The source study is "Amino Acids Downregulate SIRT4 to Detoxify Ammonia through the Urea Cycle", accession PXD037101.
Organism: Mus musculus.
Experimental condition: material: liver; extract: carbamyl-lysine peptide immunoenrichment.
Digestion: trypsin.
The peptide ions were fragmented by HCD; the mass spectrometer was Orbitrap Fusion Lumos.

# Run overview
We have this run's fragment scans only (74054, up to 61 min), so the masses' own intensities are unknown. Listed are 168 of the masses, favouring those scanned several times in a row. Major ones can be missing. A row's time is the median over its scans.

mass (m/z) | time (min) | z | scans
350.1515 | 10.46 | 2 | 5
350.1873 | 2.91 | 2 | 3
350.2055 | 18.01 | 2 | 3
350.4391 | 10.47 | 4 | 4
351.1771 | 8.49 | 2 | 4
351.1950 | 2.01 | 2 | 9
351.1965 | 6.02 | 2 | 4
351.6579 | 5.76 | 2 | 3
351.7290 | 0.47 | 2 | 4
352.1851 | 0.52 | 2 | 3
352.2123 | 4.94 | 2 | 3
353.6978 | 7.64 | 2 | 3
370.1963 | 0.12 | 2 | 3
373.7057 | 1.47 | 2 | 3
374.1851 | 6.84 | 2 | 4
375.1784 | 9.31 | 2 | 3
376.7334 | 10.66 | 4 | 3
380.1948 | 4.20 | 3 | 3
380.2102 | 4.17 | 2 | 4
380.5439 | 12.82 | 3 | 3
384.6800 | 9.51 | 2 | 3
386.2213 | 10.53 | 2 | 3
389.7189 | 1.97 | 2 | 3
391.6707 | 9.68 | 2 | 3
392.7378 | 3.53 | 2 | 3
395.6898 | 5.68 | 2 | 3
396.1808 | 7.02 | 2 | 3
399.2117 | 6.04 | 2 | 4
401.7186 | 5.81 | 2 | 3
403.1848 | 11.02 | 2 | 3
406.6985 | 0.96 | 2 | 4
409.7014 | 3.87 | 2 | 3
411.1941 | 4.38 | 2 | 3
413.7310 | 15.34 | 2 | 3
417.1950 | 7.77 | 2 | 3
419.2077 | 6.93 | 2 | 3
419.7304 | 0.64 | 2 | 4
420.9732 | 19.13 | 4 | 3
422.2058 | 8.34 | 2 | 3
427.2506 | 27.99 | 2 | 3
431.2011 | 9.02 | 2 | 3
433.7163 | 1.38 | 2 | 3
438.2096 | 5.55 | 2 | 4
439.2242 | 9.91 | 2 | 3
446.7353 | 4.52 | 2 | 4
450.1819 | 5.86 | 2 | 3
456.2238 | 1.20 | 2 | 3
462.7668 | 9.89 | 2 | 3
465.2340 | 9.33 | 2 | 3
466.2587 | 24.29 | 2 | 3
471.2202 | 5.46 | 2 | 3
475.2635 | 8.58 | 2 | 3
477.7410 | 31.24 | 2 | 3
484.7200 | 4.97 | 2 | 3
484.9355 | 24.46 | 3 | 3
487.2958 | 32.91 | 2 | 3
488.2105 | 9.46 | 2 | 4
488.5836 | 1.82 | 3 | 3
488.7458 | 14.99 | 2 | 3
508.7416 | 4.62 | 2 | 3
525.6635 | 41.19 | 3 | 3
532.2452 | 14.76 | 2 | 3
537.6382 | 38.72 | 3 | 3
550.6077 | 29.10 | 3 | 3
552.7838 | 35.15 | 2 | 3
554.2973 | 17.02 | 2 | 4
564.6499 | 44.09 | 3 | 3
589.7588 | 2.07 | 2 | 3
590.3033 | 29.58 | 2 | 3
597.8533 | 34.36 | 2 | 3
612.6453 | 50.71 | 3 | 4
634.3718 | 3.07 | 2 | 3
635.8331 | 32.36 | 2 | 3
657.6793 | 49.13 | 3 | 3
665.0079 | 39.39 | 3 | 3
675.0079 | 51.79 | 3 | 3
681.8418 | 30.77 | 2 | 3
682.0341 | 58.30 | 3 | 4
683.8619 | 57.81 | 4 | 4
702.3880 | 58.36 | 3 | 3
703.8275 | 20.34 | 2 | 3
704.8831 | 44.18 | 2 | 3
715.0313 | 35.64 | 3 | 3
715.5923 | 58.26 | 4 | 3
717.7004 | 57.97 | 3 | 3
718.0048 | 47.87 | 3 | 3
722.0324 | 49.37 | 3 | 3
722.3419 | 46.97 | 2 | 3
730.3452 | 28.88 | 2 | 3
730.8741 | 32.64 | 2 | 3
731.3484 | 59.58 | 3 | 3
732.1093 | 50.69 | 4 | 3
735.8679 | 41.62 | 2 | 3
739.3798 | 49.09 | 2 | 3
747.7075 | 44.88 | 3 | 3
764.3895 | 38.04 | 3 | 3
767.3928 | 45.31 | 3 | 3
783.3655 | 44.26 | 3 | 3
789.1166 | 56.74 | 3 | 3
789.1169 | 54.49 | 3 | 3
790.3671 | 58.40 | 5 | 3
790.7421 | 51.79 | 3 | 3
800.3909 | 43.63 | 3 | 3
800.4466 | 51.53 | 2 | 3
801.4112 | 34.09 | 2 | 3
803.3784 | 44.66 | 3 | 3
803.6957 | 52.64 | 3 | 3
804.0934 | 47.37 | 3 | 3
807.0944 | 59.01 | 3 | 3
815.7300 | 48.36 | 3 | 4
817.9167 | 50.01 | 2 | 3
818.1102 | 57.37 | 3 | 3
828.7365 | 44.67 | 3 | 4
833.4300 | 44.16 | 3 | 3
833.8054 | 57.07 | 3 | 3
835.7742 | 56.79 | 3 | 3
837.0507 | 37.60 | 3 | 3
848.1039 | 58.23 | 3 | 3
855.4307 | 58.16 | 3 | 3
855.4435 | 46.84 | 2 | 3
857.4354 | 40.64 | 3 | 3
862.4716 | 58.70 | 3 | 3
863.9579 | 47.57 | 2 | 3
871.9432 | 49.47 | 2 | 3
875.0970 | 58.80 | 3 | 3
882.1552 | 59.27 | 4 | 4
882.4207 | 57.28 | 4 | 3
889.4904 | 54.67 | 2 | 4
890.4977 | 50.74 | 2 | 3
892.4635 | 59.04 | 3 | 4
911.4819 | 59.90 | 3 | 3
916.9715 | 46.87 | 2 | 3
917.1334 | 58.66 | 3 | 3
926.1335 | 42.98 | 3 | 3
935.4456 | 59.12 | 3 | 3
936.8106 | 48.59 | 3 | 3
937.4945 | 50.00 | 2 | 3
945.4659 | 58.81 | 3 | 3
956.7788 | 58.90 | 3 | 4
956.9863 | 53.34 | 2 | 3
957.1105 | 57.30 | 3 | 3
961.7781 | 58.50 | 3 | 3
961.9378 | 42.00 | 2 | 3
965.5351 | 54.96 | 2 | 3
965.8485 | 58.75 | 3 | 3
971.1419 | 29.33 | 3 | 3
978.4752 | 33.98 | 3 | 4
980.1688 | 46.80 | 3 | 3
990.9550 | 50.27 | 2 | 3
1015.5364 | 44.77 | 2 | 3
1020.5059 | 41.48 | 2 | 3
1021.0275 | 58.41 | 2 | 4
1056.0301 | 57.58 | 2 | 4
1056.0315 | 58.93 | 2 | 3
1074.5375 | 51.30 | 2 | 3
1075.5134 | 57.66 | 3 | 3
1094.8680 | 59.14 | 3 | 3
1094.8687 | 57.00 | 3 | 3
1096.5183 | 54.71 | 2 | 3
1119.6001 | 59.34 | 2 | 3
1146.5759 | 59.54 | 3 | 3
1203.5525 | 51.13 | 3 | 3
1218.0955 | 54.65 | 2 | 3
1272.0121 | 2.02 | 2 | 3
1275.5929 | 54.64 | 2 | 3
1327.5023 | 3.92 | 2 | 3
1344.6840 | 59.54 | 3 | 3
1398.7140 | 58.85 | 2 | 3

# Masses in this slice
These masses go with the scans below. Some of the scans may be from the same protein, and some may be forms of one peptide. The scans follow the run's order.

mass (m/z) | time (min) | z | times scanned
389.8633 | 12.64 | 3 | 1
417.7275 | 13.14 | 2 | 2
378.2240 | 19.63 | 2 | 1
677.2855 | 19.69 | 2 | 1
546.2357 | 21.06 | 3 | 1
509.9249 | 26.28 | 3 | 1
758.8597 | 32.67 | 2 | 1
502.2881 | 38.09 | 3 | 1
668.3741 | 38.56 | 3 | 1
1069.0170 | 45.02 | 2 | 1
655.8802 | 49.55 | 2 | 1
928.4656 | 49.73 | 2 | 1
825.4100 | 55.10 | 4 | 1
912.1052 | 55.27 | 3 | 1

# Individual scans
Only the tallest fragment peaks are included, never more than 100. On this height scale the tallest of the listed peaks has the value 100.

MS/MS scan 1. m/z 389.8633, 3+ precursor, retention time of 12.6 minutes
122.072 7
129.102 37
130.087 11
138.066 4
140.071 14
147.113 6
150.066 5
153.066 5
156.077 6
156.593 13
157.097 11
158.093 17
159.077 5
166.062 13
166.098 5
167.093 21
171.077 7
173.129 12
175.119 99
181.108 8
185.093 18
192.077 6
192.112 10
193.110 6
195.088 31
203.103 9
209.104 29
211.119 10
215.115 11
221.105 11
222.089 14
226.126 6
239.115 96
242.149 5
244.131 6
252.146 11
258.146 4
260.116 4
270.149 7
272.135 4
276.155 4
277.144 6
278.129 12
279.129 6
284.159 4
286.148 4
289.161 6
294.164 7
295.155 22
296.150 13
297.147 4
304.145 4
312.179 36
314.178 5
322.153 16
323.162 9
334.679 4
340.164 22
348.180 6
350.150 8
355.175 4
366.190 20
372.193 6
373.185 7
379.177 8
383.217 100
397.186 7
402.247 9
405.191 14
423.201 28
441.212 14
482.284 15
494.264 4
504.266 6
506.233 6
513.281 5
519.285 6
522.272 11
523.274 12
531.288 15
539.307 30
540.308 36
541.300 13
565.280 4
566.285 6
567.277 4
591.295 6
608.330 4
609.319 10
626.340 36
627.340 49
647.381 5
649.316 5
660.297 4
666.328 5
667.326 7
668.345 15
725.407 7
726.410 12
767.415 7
Top hit: unassigned
Seems to contain ions of: THTTVSGVAHR, charge 3, m/z 389.21; its peaks: y1 175.119, b2 239.115, y2 312.179, b3 340.164, y3 383.217, b4 441.212, y4 482.284, y5 539.307, y6 626.340, y7 725.407

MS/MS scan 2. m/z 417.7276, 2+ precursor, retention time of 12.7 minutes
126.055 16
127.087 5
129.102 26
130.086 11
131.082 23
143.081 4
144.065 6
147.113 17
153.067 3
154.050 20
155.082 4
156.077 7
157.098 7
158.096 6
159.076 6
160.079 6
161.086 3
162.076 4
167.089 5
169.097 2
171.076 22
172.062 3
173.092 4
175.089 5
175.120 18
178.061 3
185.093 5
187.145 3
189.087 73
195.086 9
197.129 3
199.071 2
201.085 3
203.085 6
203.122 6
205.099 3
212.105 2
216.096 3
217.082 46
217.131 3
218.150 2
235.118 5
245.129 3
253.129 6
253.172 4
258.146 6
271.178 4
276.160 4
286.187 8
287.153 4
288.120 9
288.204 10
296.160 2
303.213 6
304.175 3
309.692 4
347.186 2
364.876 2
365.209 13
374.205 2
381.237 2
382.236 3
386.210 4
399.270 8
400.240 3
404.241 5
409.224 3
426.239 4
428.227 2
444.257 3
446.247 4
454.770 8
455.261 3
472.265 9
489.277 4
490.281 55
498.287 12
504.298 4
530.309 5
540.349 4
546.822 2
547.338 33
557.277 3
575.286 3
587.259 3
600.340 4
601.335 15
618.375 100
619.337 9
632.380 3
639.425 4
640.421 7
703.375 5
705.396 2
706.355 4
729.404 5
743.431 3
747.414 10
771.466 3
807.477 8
Top hit: SEAMLRK
Assignment confidence: 95%
From: SEC14-like protein 2 (Sec14l2, Q99J08)
Fragment ions:
129.102,y1-H2O
130.086,y1-NH3
147.113,y1
173.092,internal EA-CO
175.089,internal AM-CO
189.087,a2
199.071,b2-H2O
201.085,internal EA
203.085,internal AM
217.082,b2
245.129,internal ML
286.187,y2-NH3
288.120,b3
303.213,y2
309.692,y5 2+
365.209,y6-H2O 2+
399.270,y3-NH3
530.309,y4-NH3
547.338,y4
618.375,y5
729.404,y6-H2O
747.414,y6

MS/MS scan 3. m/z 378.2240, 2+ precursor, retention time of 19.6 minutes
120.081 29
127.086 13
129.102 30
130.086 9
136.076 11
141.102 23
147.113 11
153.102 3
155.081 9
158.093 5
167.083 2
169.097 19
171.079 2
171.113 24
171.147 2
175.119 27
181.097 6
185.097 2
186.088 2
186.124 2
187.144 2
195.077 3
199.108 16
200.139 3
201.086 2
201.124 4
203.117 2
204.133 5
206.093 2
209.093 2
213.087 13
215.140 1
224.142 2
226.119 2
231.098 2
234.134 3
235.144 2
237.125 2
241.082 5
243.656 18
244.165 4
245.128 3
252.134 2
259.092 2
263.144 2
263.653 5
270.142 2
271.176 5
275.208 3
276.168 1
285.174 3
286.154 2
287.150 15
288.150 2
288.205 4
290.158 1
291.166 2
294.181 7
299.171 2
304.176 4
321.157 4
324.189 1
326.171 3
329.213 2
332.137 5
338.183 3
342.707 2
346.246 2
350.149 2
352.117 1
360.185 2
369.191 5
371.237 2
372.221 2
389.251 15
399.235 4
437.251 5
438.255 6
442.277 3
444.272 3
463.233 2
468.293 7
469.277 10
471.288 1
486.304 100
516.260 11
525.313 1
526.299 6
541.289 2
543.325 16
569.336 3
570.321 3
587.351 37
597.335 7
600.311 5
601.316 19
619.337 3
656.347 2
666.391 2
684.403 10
Top hit: APTPTLR
Assignment confidence: 99%
From: Tartrate-resistant acid phosphatase type 5 (Acp5, Q05117)
Fragment ions:
141.102,a2
158.093,y1-NH3
169.097,b2
171.113,internal PT-CO
175.119,y1
181.097,internal PT-H2O
187.144,internal TL-CO
199.108,internal PT
215.140,internal TL
235.144,y4-NH3 2+
243.656,y4 2+
252.134,b3-H2O
270.142,b3
271.176,y2-NH3
285.174,y5-H2O 2+
288.205,y2
294.181,y5 2+
342.707,y6 2+
371.237,y3-H2O
372.221,y3-NH3
389.251,y3
468.293,y4-H2O
469.277,y4-NH3
486.304,y4
569.336,y5-H2O
570.321,y5-NH3
587.351,y5
666.391,y6-H2O
684.403,y6

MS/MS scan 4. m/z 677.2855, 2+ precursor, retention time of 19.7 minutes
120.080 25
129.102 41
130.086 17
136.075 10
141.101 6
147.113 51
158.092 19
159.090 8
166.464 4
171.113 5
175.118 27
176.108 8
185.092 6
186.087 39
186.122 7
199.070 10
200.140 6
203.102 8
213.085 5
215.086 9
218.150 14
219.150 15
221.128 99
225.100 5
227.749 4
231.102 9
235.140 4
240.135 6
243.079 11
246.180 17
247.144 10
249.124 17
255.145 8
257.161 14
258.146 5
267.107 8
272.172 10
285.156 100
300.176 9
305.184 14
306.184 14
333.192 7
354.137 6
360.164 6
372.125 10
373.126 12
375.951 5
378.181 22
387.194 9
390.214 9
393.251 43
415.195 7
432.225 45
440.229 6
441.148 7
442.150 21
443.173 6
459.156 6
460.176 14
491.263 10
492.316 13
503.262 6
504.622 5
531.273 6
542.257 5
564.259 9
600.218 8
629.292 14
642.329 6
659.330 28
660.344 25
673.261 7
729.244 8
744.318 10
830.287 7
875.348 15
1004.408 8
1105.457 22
Top hit: TFTEMDSHEEK
Assignment confidence: 99%
From: Coatomer subunit delta (Arcn1, Q5XJY5)
Fragment ions:
120.080,immonium F
129.102,y1-H2O
130.086,y1-NH3
147.113,y1
221.128,a2
249.124,b2
258.146,y2-H2O
387.194,y3-H2O
542.257,y4
629.292,y5
744.318,y6
875.348,y7
1004.408,y8
1105.457,y9

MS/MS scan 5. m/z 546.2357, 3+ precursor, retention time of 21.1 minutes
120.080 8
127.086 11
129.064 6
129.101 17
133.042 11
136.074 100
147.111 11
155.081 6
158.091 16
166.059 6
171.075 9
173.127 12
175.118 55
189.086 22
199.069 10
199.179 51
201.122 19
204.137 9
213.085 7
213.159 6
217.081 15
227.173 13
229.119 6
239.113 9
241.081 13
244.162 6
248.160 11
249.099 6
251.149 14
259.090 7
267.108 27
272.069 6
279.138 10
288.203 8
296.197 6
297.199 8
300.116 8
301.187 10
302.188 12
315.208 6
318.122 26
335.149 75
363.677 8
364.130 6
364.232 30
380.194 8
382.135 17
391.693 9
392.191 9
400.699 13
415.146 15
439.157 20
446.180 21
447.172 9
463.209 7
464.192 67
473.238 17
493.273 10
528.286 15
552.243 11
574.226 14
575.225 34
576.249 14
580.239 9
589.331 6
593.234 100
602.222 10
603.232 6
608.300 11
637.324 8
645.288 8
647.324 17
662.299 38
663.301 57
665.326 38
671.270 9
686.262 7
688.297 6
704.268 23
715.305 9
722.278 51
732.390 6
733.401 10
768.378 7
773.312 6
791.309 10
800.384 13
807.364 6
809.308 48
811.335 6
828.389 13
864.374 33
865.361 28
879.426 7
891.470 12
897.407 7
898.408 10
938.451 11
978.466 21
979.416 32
Top hit: IIHEDGYSEEEC(+57.02)R
Assignment confidence: 99%
From: Guanine nucleotide-binding protein G(i) subunit alpha-2 (Gnai2, P08752)
Fragment ions:
133.042,immonium C(cam)
136.074,immonium Y
158.091,y1-NH3
175.118,y1
189.086,internal SE-CO
199.069,internal SE-H2O
199.179,a2
217.081,internal SE
227.173,b2
239.113,internal HE-CO
241.081,internal EE-H2O
249.099,internal HE-H2O
251.149,internal IH
259.090,internal EE
267.108,internal HE
318.122,y2-NH3
335.149,y2
364.232,b3
380.194,internal IHE
382.135,internal HED
439.157,internal HEDG
446.180,y3-H2O
447.172,y3-NH3
464.192,y3
493.273,b4
575.225,y4-H2O
593.234,y4
608.300,b5
647.324,b6-H2O
665.326,b6
704.268,y5-H2O
722.278,y5
791.309,y6-H2O
809.308,y6
828.389,b7
897.407,b8-H2O

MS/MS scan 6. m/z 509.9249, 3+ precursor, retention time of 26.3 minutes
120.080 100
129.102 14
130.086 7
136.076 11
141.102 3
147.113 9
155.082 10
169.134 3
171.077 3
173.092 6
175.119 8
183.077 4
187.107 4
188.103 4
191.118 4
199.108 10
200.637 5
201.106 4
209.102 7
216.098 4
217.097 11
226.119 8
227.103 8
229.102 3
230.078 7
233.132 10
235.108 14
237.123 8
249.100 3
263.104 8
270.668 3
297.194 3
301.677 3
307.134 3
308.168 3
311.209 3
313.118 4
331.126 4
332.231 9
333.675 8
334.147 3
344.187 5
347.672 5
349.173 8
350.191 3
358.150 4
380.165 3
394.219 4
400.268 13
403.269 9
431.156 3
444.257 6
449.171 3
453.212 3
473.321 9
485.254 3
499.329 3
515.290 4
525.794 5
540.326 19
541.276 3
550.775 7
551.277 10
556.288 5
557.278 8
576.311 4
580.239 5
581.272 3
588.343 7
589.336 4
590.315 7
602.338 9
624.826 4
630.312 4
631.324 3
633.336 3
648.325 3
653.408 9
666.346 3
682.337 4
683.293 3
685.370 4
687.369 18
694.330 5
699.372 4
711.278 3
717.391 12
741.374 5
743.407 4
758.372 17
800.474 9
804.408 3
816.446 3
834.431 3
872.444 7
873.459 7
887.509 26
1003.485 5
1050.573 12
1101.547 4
Top hit: FDNTYSFIHAK(+57.02)K
Assignment confidence: 90%
From: SEC14-like protein 2 (Sec14l2, Q99J08)
Fragment ions:
120.080,immonium F
129.102,y1-H2O
130.086,y1-NH3
136.076,immonium Y
147.113,y1
235.108,a2
263.104,b2
270.668,y4 2+
331.126,internal DNT
332.231,y2
394.219,internal HAK(+57.02)
403.269,y3
444.257,y7 2+
485.254,internal SFIH
525.794,y8 2+
540.326,y4
576.311,y9 2+
624.826,y10-NH3 2+
633.336,y10 2+
653.408,y5
682.337,b11-H2O 2+
800.474,y6
887.509,y7
1050.573,y8

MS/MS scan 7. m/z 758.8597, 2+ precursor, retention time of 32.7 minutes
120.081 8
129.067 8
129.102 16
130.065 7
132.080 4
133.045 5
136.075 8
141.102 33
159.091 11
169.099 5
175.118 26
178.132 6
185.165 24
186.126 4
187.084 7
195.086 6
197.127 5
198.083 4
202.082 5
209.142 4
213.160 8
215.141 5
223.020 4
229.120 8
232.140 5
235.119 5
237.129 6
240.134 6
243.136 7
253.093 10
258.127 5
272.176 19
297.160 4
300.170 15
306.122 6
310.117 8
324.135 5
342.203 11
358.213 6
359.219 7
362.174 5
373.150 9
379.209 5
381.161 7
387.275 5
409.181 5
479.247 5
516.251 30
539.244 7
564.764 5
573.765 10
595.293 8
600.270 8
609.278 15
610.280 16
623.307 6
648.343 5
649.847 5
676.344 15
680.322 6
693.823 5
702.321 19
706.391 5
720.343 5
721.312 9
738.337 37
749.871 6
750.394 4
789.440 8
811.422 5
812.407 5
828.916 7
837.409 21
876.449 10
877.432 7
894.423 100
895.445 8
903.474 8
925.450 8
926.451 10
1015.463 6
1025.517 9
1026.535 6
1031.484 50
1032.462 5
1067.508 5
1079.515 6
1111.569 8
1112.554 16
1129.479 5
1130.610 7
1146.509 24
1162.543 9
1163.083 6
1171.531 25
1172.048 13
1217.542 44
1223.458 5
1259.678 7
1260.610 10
Top hit: LWADHGVQAC(+57.02)FGR
Assignment confidence: 99%
From: Guanine nucleotide-binding protein G(i) subunit alpha-2 (Gnai2, P08752)
Fragment ions:
120.081,immonium F
133.045,immonium C(cam)
159.091,immonium W
175.118,y1
195.086,internal HG
232.140,y2
253.093,internal DH
272.176,a2
300.170,b2
310.117,internal DHG
373.150,internal WAD
379.209,y3
409.181,internal DHGV
516.251,y9 2+
539.244,y4
564.764,y10-H2O 2+
573.765,y10 2+
600.270,y11-H2O 2+
609.278,y11 2+
610.280,y5
680.322,b6
702.321,y12 2+
721.312,y6-NH3
738.337,y6
837.409,y7
894.423,y8
1031.484,y9
1129.479,y10-NH3
1146.509,y10
1217.542,y11

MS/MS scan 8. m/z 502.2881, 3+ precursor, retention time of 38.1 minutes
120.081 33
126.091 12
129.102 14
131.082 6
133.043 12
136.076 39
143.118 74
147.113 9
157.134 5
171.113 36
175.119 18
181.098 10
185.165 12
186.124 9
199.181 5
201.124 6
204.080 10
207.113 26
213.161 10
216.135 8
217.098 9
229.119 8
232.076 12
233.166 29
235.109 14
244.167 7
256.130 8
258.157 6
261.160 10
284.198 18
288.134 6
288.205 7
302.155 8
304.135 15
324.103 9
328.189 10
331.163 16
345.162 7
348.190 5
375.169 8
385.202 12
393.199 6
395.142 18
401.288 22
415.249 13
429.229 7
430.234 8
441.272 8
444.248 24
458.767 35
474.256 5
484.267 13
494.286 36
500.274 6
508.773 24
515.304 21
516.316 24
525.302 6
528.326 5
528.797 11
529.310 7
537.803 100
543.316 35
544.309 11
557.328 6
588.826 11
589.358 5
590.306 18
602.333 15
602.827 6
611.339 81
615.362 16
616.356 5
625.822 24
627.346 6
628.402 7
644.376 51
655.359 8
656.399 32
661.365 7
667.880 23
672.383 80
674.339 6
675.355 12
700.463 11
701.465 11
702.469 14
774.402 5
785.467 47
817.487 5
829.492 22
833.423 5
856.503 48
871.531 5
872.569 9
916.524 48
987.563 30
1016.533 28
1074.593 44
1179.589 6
Top hit: GLLFSASK(+57.02)QDLLR
Assignment confidence: 90%
From: SEC14-like protein 2 (Sec14l2, Q99J08)
Fragment ions:
120.081,immonium F
143.118,a2
171.113,b2
175.119,y1
201.124,internal DL-CO
207.113,internal FS-CO
217.098,internal FS-H2O
229.119,internal DL
233.166,internal LF-CO
235.109,internal FS
261.160,internal LF
284.198,b3
288.205,y2
401.288,y3
415.249,y6 2+
458.767,y7 2+
494.286,y8 2+
516.316,y4
528.797,y9-H2O 2+
537.803,y9 2+
602.333,y10-H2O 2+
602.827,y10-NH3 2+
611.339,y10 2+
627.346,y5-NH3
644.376,y5
667.880,y11 2+
829.492,y6
916.524,y7
987.563,y8
1074.593,y9

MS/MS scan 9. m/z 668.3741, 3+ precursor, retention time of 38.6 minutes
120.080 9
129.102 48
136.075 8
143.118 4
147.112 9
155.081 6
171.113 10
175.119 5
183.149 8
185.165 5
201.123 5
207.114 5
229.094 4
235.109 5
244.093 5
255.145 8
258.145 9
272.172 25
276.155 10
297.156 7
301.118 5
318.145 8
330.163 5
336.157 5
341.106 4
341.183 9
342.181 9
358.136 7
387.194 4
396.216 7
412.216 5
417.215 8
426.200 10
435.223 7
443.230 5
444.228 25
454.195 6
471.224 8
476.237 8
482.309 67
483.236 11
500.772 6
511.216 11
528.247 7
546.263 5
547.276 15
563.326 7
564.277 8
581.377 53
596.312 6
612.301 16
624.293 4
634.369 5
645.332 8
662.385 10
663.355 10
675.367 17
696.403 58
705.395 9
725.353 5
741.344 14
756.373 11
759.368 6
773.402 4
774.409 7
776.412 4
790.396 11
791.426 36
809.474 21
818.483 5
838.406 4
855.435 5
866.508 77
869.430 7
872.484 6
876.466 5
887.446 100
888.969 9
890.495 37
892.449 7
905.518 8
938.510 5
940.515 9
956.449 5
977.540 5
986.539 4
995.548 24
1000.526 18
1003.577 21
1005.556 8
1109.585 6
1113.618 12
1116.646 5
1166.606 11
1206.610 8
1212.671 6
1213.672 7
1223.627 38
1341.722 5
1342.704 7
Top hit: KVSFTVEVLLPDKAAEEK
Assignment confidence: 99%
From: SEC14-like protein 2 (Sec14l2, Q99J08)
Fragment ions:
120.080,immonium F
129.102,y1-H2O
147.112,y1
258.145,y2-H2O
276.155,y2
318.145,internal SFT-H2O
330.163,internal TVE
336.157,internal SFT
341.183,internal PDK
387.194,y3-H2O
396.216,b7 2+
412.216,internal PDKA
435.223,y8-H2O 2+
444.228,y8 2+
476.237,y4
500.772,y9 2+
547.276,y5
563.326,b5
612.301,internal PDKAAE
662.385,b6
675.367,y6
774.409,b7-NH3
790.396,y7
791.426,b7
869.430,y8-H2O
872.484,b8-H2O
887.446,y8
890.495,b8
986.539,b9-NH3
1000.526,y9
1003.577,b9
1113.618,y10
1116.646,b10
1212.671,y11
1213.672,y11 isotope
1341.722,y12
Apparently also in the isolation window: IGGNEGIDVPIPR, charge 2, m/z 668.86; its peaks: b2 171.113, y1 175.119, y2 272.172, y4 482.309, y5 581.377, y6 696.403, y8 866.508, y9 995.548, y11 1166.606

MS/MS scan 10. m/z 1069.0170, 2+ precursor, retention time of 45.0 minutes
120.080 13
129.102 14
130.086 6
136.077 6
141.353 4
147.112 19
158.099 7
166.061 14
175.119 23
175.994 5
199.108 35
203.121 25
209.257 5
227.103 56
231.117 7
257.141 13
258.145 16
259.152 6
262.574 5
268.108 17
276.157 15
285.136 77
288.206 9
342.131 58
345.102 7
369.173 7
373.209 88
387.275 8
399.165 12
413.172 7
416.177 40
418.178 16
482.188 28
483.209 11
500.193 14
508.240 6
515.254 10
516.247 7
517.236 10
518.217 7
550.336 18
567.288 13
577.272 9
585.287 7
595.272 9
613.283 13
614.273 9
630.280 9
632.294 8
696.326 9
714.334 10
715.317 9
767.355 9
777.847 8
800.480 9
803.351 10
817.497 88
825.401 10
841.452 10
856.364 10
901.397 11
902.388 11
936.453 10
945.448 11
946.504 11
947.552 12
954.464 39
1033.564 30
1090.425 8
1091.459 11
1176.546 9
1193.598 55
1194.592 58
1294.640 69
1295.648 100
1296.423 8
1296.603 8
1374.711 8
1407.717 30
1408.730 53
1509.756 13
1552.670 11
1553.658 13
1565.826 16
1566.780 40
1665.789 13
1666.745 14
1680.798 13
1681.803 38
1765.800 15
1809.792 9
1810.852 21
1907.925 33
Top hit: MVPEDGTLTC(+57.02)SEPGIYVLR
Assignment confidence: 99%
From: SEC14-like protein 2 (Sec14l2, Q99J08)
Fragment ions:
136.077,immonium Y
175.119,y1
203.121,a2
231.117,b2
288.206,y2
342.131,internal PED
373.209,internal GTLT
387.275,y3
550.336,y4
613.283,internal PEDGTL
800.480,y7-NH3
817.497,y7
945.448,y17-NH3 2+
1033.564,y9
1193.598,y10
1194.592,y10 isotope
1294.640,y11
1295.648,y11 isotope
1407.717,y12
1565.826,y14
1680.798,y15

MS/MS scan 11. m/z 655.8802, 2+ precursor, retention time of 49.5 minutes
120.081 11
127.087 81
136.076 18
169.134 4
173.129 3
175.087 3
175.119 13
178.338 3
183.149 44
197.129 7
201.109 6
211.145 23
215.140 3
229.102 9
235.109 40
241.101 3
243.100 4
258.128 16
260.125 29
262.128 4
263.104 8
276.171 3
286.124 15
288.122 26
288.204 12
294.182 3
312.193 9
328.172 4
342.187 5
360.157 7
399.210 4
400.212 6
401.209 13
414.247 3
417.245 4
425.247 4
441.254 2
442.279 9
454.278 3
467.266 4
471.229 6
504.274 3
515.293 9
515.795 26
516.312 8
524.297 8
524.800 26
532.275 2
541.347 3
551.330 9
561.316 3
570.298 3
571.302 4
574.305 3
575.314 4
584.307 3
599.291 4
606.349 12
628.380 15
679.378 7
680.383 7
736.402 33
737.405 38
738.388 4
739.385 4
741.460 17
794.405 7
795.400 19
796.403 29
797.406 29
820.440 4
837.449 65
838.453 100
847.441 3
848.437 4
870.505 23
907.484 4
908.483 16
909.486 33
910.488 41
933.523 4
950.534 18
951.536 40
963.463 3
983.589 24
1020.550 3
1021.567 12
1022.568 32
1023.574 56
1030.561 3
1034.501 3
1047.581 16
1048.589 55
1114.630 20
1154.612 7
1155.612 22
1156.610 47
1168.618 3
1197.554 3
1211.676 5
Top hit: VPMLELSVPGIR
Assignment confidence: 99%
From: Sulfotransferase 1B1 (Sult1b1, Q9QWG7)
Fragment ions:
169.134,a2
175.119,y1
197.129,b2
288.204,y2
328.172,b3
425.247,y4-NH3
441.254,b4
442.279,y4
541.347,y5
570.298,b5
606.349,y11 2+
628.380,y6
741.460,y7
870.505,y8
983.589,y9
1114.630,y10
1211.676,y11

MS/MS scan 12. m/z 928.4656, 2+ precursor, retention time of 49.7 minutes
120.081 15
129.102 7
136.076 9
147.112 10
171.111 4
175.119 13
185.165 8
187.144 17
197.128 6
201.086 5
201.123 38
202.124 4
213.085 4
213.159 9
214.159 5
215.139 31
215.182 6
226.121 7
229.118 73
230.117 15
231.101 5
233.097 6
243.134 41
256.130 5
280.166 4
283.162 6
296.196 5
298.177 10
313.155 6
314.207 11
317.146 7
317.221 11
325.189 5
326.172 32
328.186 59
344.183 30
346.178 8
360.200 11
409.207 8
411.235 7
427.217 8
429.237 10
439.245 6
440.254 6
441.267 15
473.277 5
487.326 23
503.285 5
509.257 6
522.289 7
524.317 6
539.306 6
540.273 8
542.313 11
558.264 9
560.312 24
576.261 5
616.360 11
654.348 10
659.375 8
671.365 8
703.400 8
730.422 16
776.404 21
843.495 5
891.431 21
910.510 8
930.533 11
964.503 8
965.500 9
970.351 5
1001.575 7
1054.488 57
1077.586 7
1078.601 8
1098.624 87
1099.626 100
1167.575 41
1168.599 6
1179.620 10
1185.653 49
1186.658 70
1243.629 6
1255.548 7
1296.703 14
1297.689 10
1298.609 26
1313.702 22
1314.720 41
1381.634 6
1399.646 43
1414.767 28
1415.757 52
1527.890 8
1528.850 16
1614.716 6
Top hit: IETITMIYDC(+57.02)EGLGLK
Assignment confidence: 99%
From: SEC14-like protein 2 (Sec14l2, Q99J08)
Fragment ions:
129.102,y1-H2O
136.076,immonium Y
147.112,y1
215.139,a2
243.134,b2
317.221,y3
326.172,b3-H2O
344.183,b3
346.178,internal ITM
487.326,y5
616.360,y6
776.404,y7
891.431,y8
965.500,b8
1054.488,y9
1167.575,y10
1298.609,y11
1381.634,y12-H2O
1399.646,y12

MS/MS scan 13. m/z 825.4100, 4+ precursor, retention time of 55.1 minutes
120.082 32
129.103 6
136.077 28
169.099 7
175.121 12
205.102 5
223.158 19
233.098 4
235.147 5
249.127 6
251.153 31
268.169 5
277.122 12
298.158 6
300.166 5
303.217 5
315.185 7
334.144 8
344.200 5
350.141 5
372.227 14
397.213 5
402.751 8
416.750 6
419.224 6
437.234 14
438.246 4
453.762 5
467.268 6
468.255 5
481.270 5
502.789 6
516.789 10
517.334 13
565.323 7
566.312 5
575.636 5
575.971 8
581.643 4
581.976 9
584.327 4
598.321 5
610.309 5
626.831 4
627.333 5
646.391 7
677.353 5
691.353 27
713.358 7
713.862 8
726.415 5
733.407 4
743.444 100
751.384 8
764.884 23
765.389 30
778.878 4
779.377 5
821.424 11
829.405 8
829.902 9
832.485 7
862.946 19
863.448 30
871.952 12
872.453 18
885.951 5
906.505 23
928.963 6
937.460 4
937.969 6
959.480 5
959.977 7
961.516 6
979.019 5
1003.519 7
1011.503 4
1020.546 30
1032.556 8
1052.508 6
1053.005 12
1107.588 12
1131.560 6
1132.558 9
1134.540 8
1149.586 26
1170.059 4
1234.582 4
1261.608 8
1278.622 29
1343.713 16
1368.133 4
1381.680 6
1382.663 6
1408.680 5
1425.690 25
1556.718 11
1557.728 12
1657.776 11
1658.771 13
Top hit: HLWKPAVEAYGEFLTMFEENYPETLKR
Assignment confidence: 99%
From: SEC14-like protein 2 (Sec14l2, Q99J08)
Fragment ions:
120.082,immonium F
136.077,immonium Y
169.099,internal PA
175.121,y1
205.102,internal TM-CO
223.158,a2
233.098,internal TM
249.127,internal EF-CO
251.153,b2
268.169,internal PAV
277.122,internal EF
303.217,y2
315.185,y5-NH3 2+
334.144,internal GEF
372.227,y6 2+
397.213,internal PAVE
416.750,b7 2+
419.224,b3-H2O
437.234,b3
453.762,y7 2+
481.270,b8 2+
516.789,b9 2+
565.323,b4
581.643,b15 3+
598.321,b10 2+
626.831,b11 2+
627.333,b11 2+ isotope
646.391,y5
691.353,b12 2+
713.358,y11 2+
713.862,y11 2+ isotope
726.415,y6-NH3
733.407,b6
743.444,y6
764.884,b13 2+
765.389,b13 2+ isotope
778.878,y12 2+
779.377,y12 2+ isotope
821.424,b14 2+
829.405,y13 2+
829.902,y13 2+ isotope
832.485,b7
862.946,b15-H2O 2+
863.448,b15-NH3 2+
871.952,b15 2+
872.453,b15 2+ isotope
885.951,y14 2+
906.505,y7
928.963,b16-NH3 2+
937.460,b16 2+
937.969,b16 2+ isotope
959.480,y15 2+
959.977,y15 2+ isotope
961.516,b8
1003.519,y8-NH3
1020.546,y8
1032.556,b9
1052.508,y17 2+
1053.005,y17 2+ isotope
1131.560,y9-H2O
1132.558,y9-NH3
1149.586,y9
1261.608,y10-NH3
1278.622,y10
1381.680,b12
1382.663,b23-H2O 2+
1408.680,y11-NH3
1425.690,y11
1556.718,y12
1557.728,y12 isotope
1657.776,y13
1658.771,y13 isotope

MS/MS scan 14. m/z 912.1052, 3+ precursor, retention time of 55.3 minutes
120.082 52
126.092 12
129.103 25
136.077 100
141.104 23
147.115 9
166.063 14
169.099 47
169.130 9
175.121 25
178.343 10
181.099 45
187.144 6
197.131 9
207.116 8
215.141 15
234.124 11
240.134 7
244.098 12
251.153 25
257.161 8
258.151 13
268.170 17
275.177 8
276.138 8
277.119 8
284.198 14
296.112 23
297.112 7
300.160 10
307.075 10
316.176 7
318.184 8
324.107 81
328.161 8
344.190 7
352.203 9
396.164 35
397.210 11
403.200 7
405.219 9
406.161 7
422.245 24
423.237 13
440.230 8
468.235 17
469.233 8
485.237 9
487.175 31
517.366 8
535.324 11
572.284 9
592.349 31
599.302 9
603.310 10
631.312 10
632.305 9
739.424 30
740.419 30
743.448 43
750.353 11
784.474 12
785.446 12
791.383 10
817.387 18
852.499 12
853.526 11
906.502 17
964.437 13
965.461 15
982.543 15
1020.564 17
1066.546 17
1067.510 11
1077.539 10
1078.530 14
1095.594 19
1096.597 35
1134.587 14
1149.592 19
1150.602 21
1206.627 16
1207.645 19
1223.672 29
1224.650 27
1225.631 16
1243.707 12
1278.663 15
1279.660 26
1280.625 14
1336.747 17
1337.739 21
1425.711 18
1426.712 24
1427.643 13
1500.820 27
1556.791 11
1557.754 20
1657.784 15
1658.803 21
Compared with scan 13, the neutral mass is about 564.32 Da lighter. The peaks in common include that scan's y1, y6, y7, y8, y9, y11 and y13. Moved by the same mass: that scan's b7 to 268.170 (b3 here).
Top hit: PAVEAYGEFLTMFEENYPETLKR
Assignment confidence: 99%
From: SEC14-like protein 2 (Sec14l2, Q99J08)
Fragment ions:
120.082,immonium F
136.077,immonium Y
141.104,a2
169.099,b2
175.121,y1
268.170,b3
300.160,internal AVE
397.210,b4
406.161,internal FEE
631.312,b6
743.448,y6
817.387,b8
906.502,y7
964.437,b9
1020.564,y8
1077.539,b10
1149.592,y9
1150.602,y9 isotope
1278.663,y10
1280.625,b22 2+
1425.711,y11
1426.712,y11 isotope
1657.784,y13

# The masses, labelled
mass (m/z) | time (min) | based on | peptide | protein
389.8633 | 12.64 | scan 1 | no label | -
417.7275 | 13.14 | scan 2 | SEAMLRK | Sec14l2
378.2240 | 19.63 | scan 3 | APTPTLR | Acp5
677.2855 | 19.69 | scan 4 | TFTEMDSHEEK | Arcn1
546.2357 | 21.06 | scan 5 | IIHEDGYSEEEC(+57.02)R | Gnai2
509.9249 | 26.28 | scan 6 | FDNTYSFIHAK(+57.02)K | Sec14l2
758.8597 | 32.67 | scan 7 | LWADHGVQAC(+57.02)FGR | Gnai2
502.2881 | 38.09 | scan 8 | GLLFSASK(+57.02)QDLLR | Sec14l2
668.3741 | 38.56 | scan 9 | KVSFTVEVLLPDKAAEEK | Sec14l2
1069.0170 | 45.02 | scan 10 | MVPEDGTLTC(+57.02)SEPGIYVLR | Sec14l2
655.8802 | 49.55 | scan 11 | VPMLELSVPGIR | Sult1b1
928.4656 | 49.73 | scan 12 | IETITMIYDC(+57.02)EGLGLK | Sec14l2
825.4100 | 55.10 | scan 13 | HLWKPAVEAYGEFLTMFEENYPETLKR | Sec14l2
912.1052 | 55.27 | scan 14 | PAVEAYGEFLTMFEENYPETLKR | Sec14l2

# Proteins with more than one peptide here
- Scans 2, 6, 8, 9, 10, 12, 13 and 14: 8 peptides of SEC14-like protein 2 (Sec14l2, Q99J08). These scans cover residues 52-58, 110-122, 146-188 and 346-393 of its 403 residues.
- Scans 5 and 7: 2 peptides of Guanine nucleotide-binding protein G(i) subunit alpha-2 (Gnai2, P08752). These scans cover residues 55-67 and 131-143 of its 355 residues.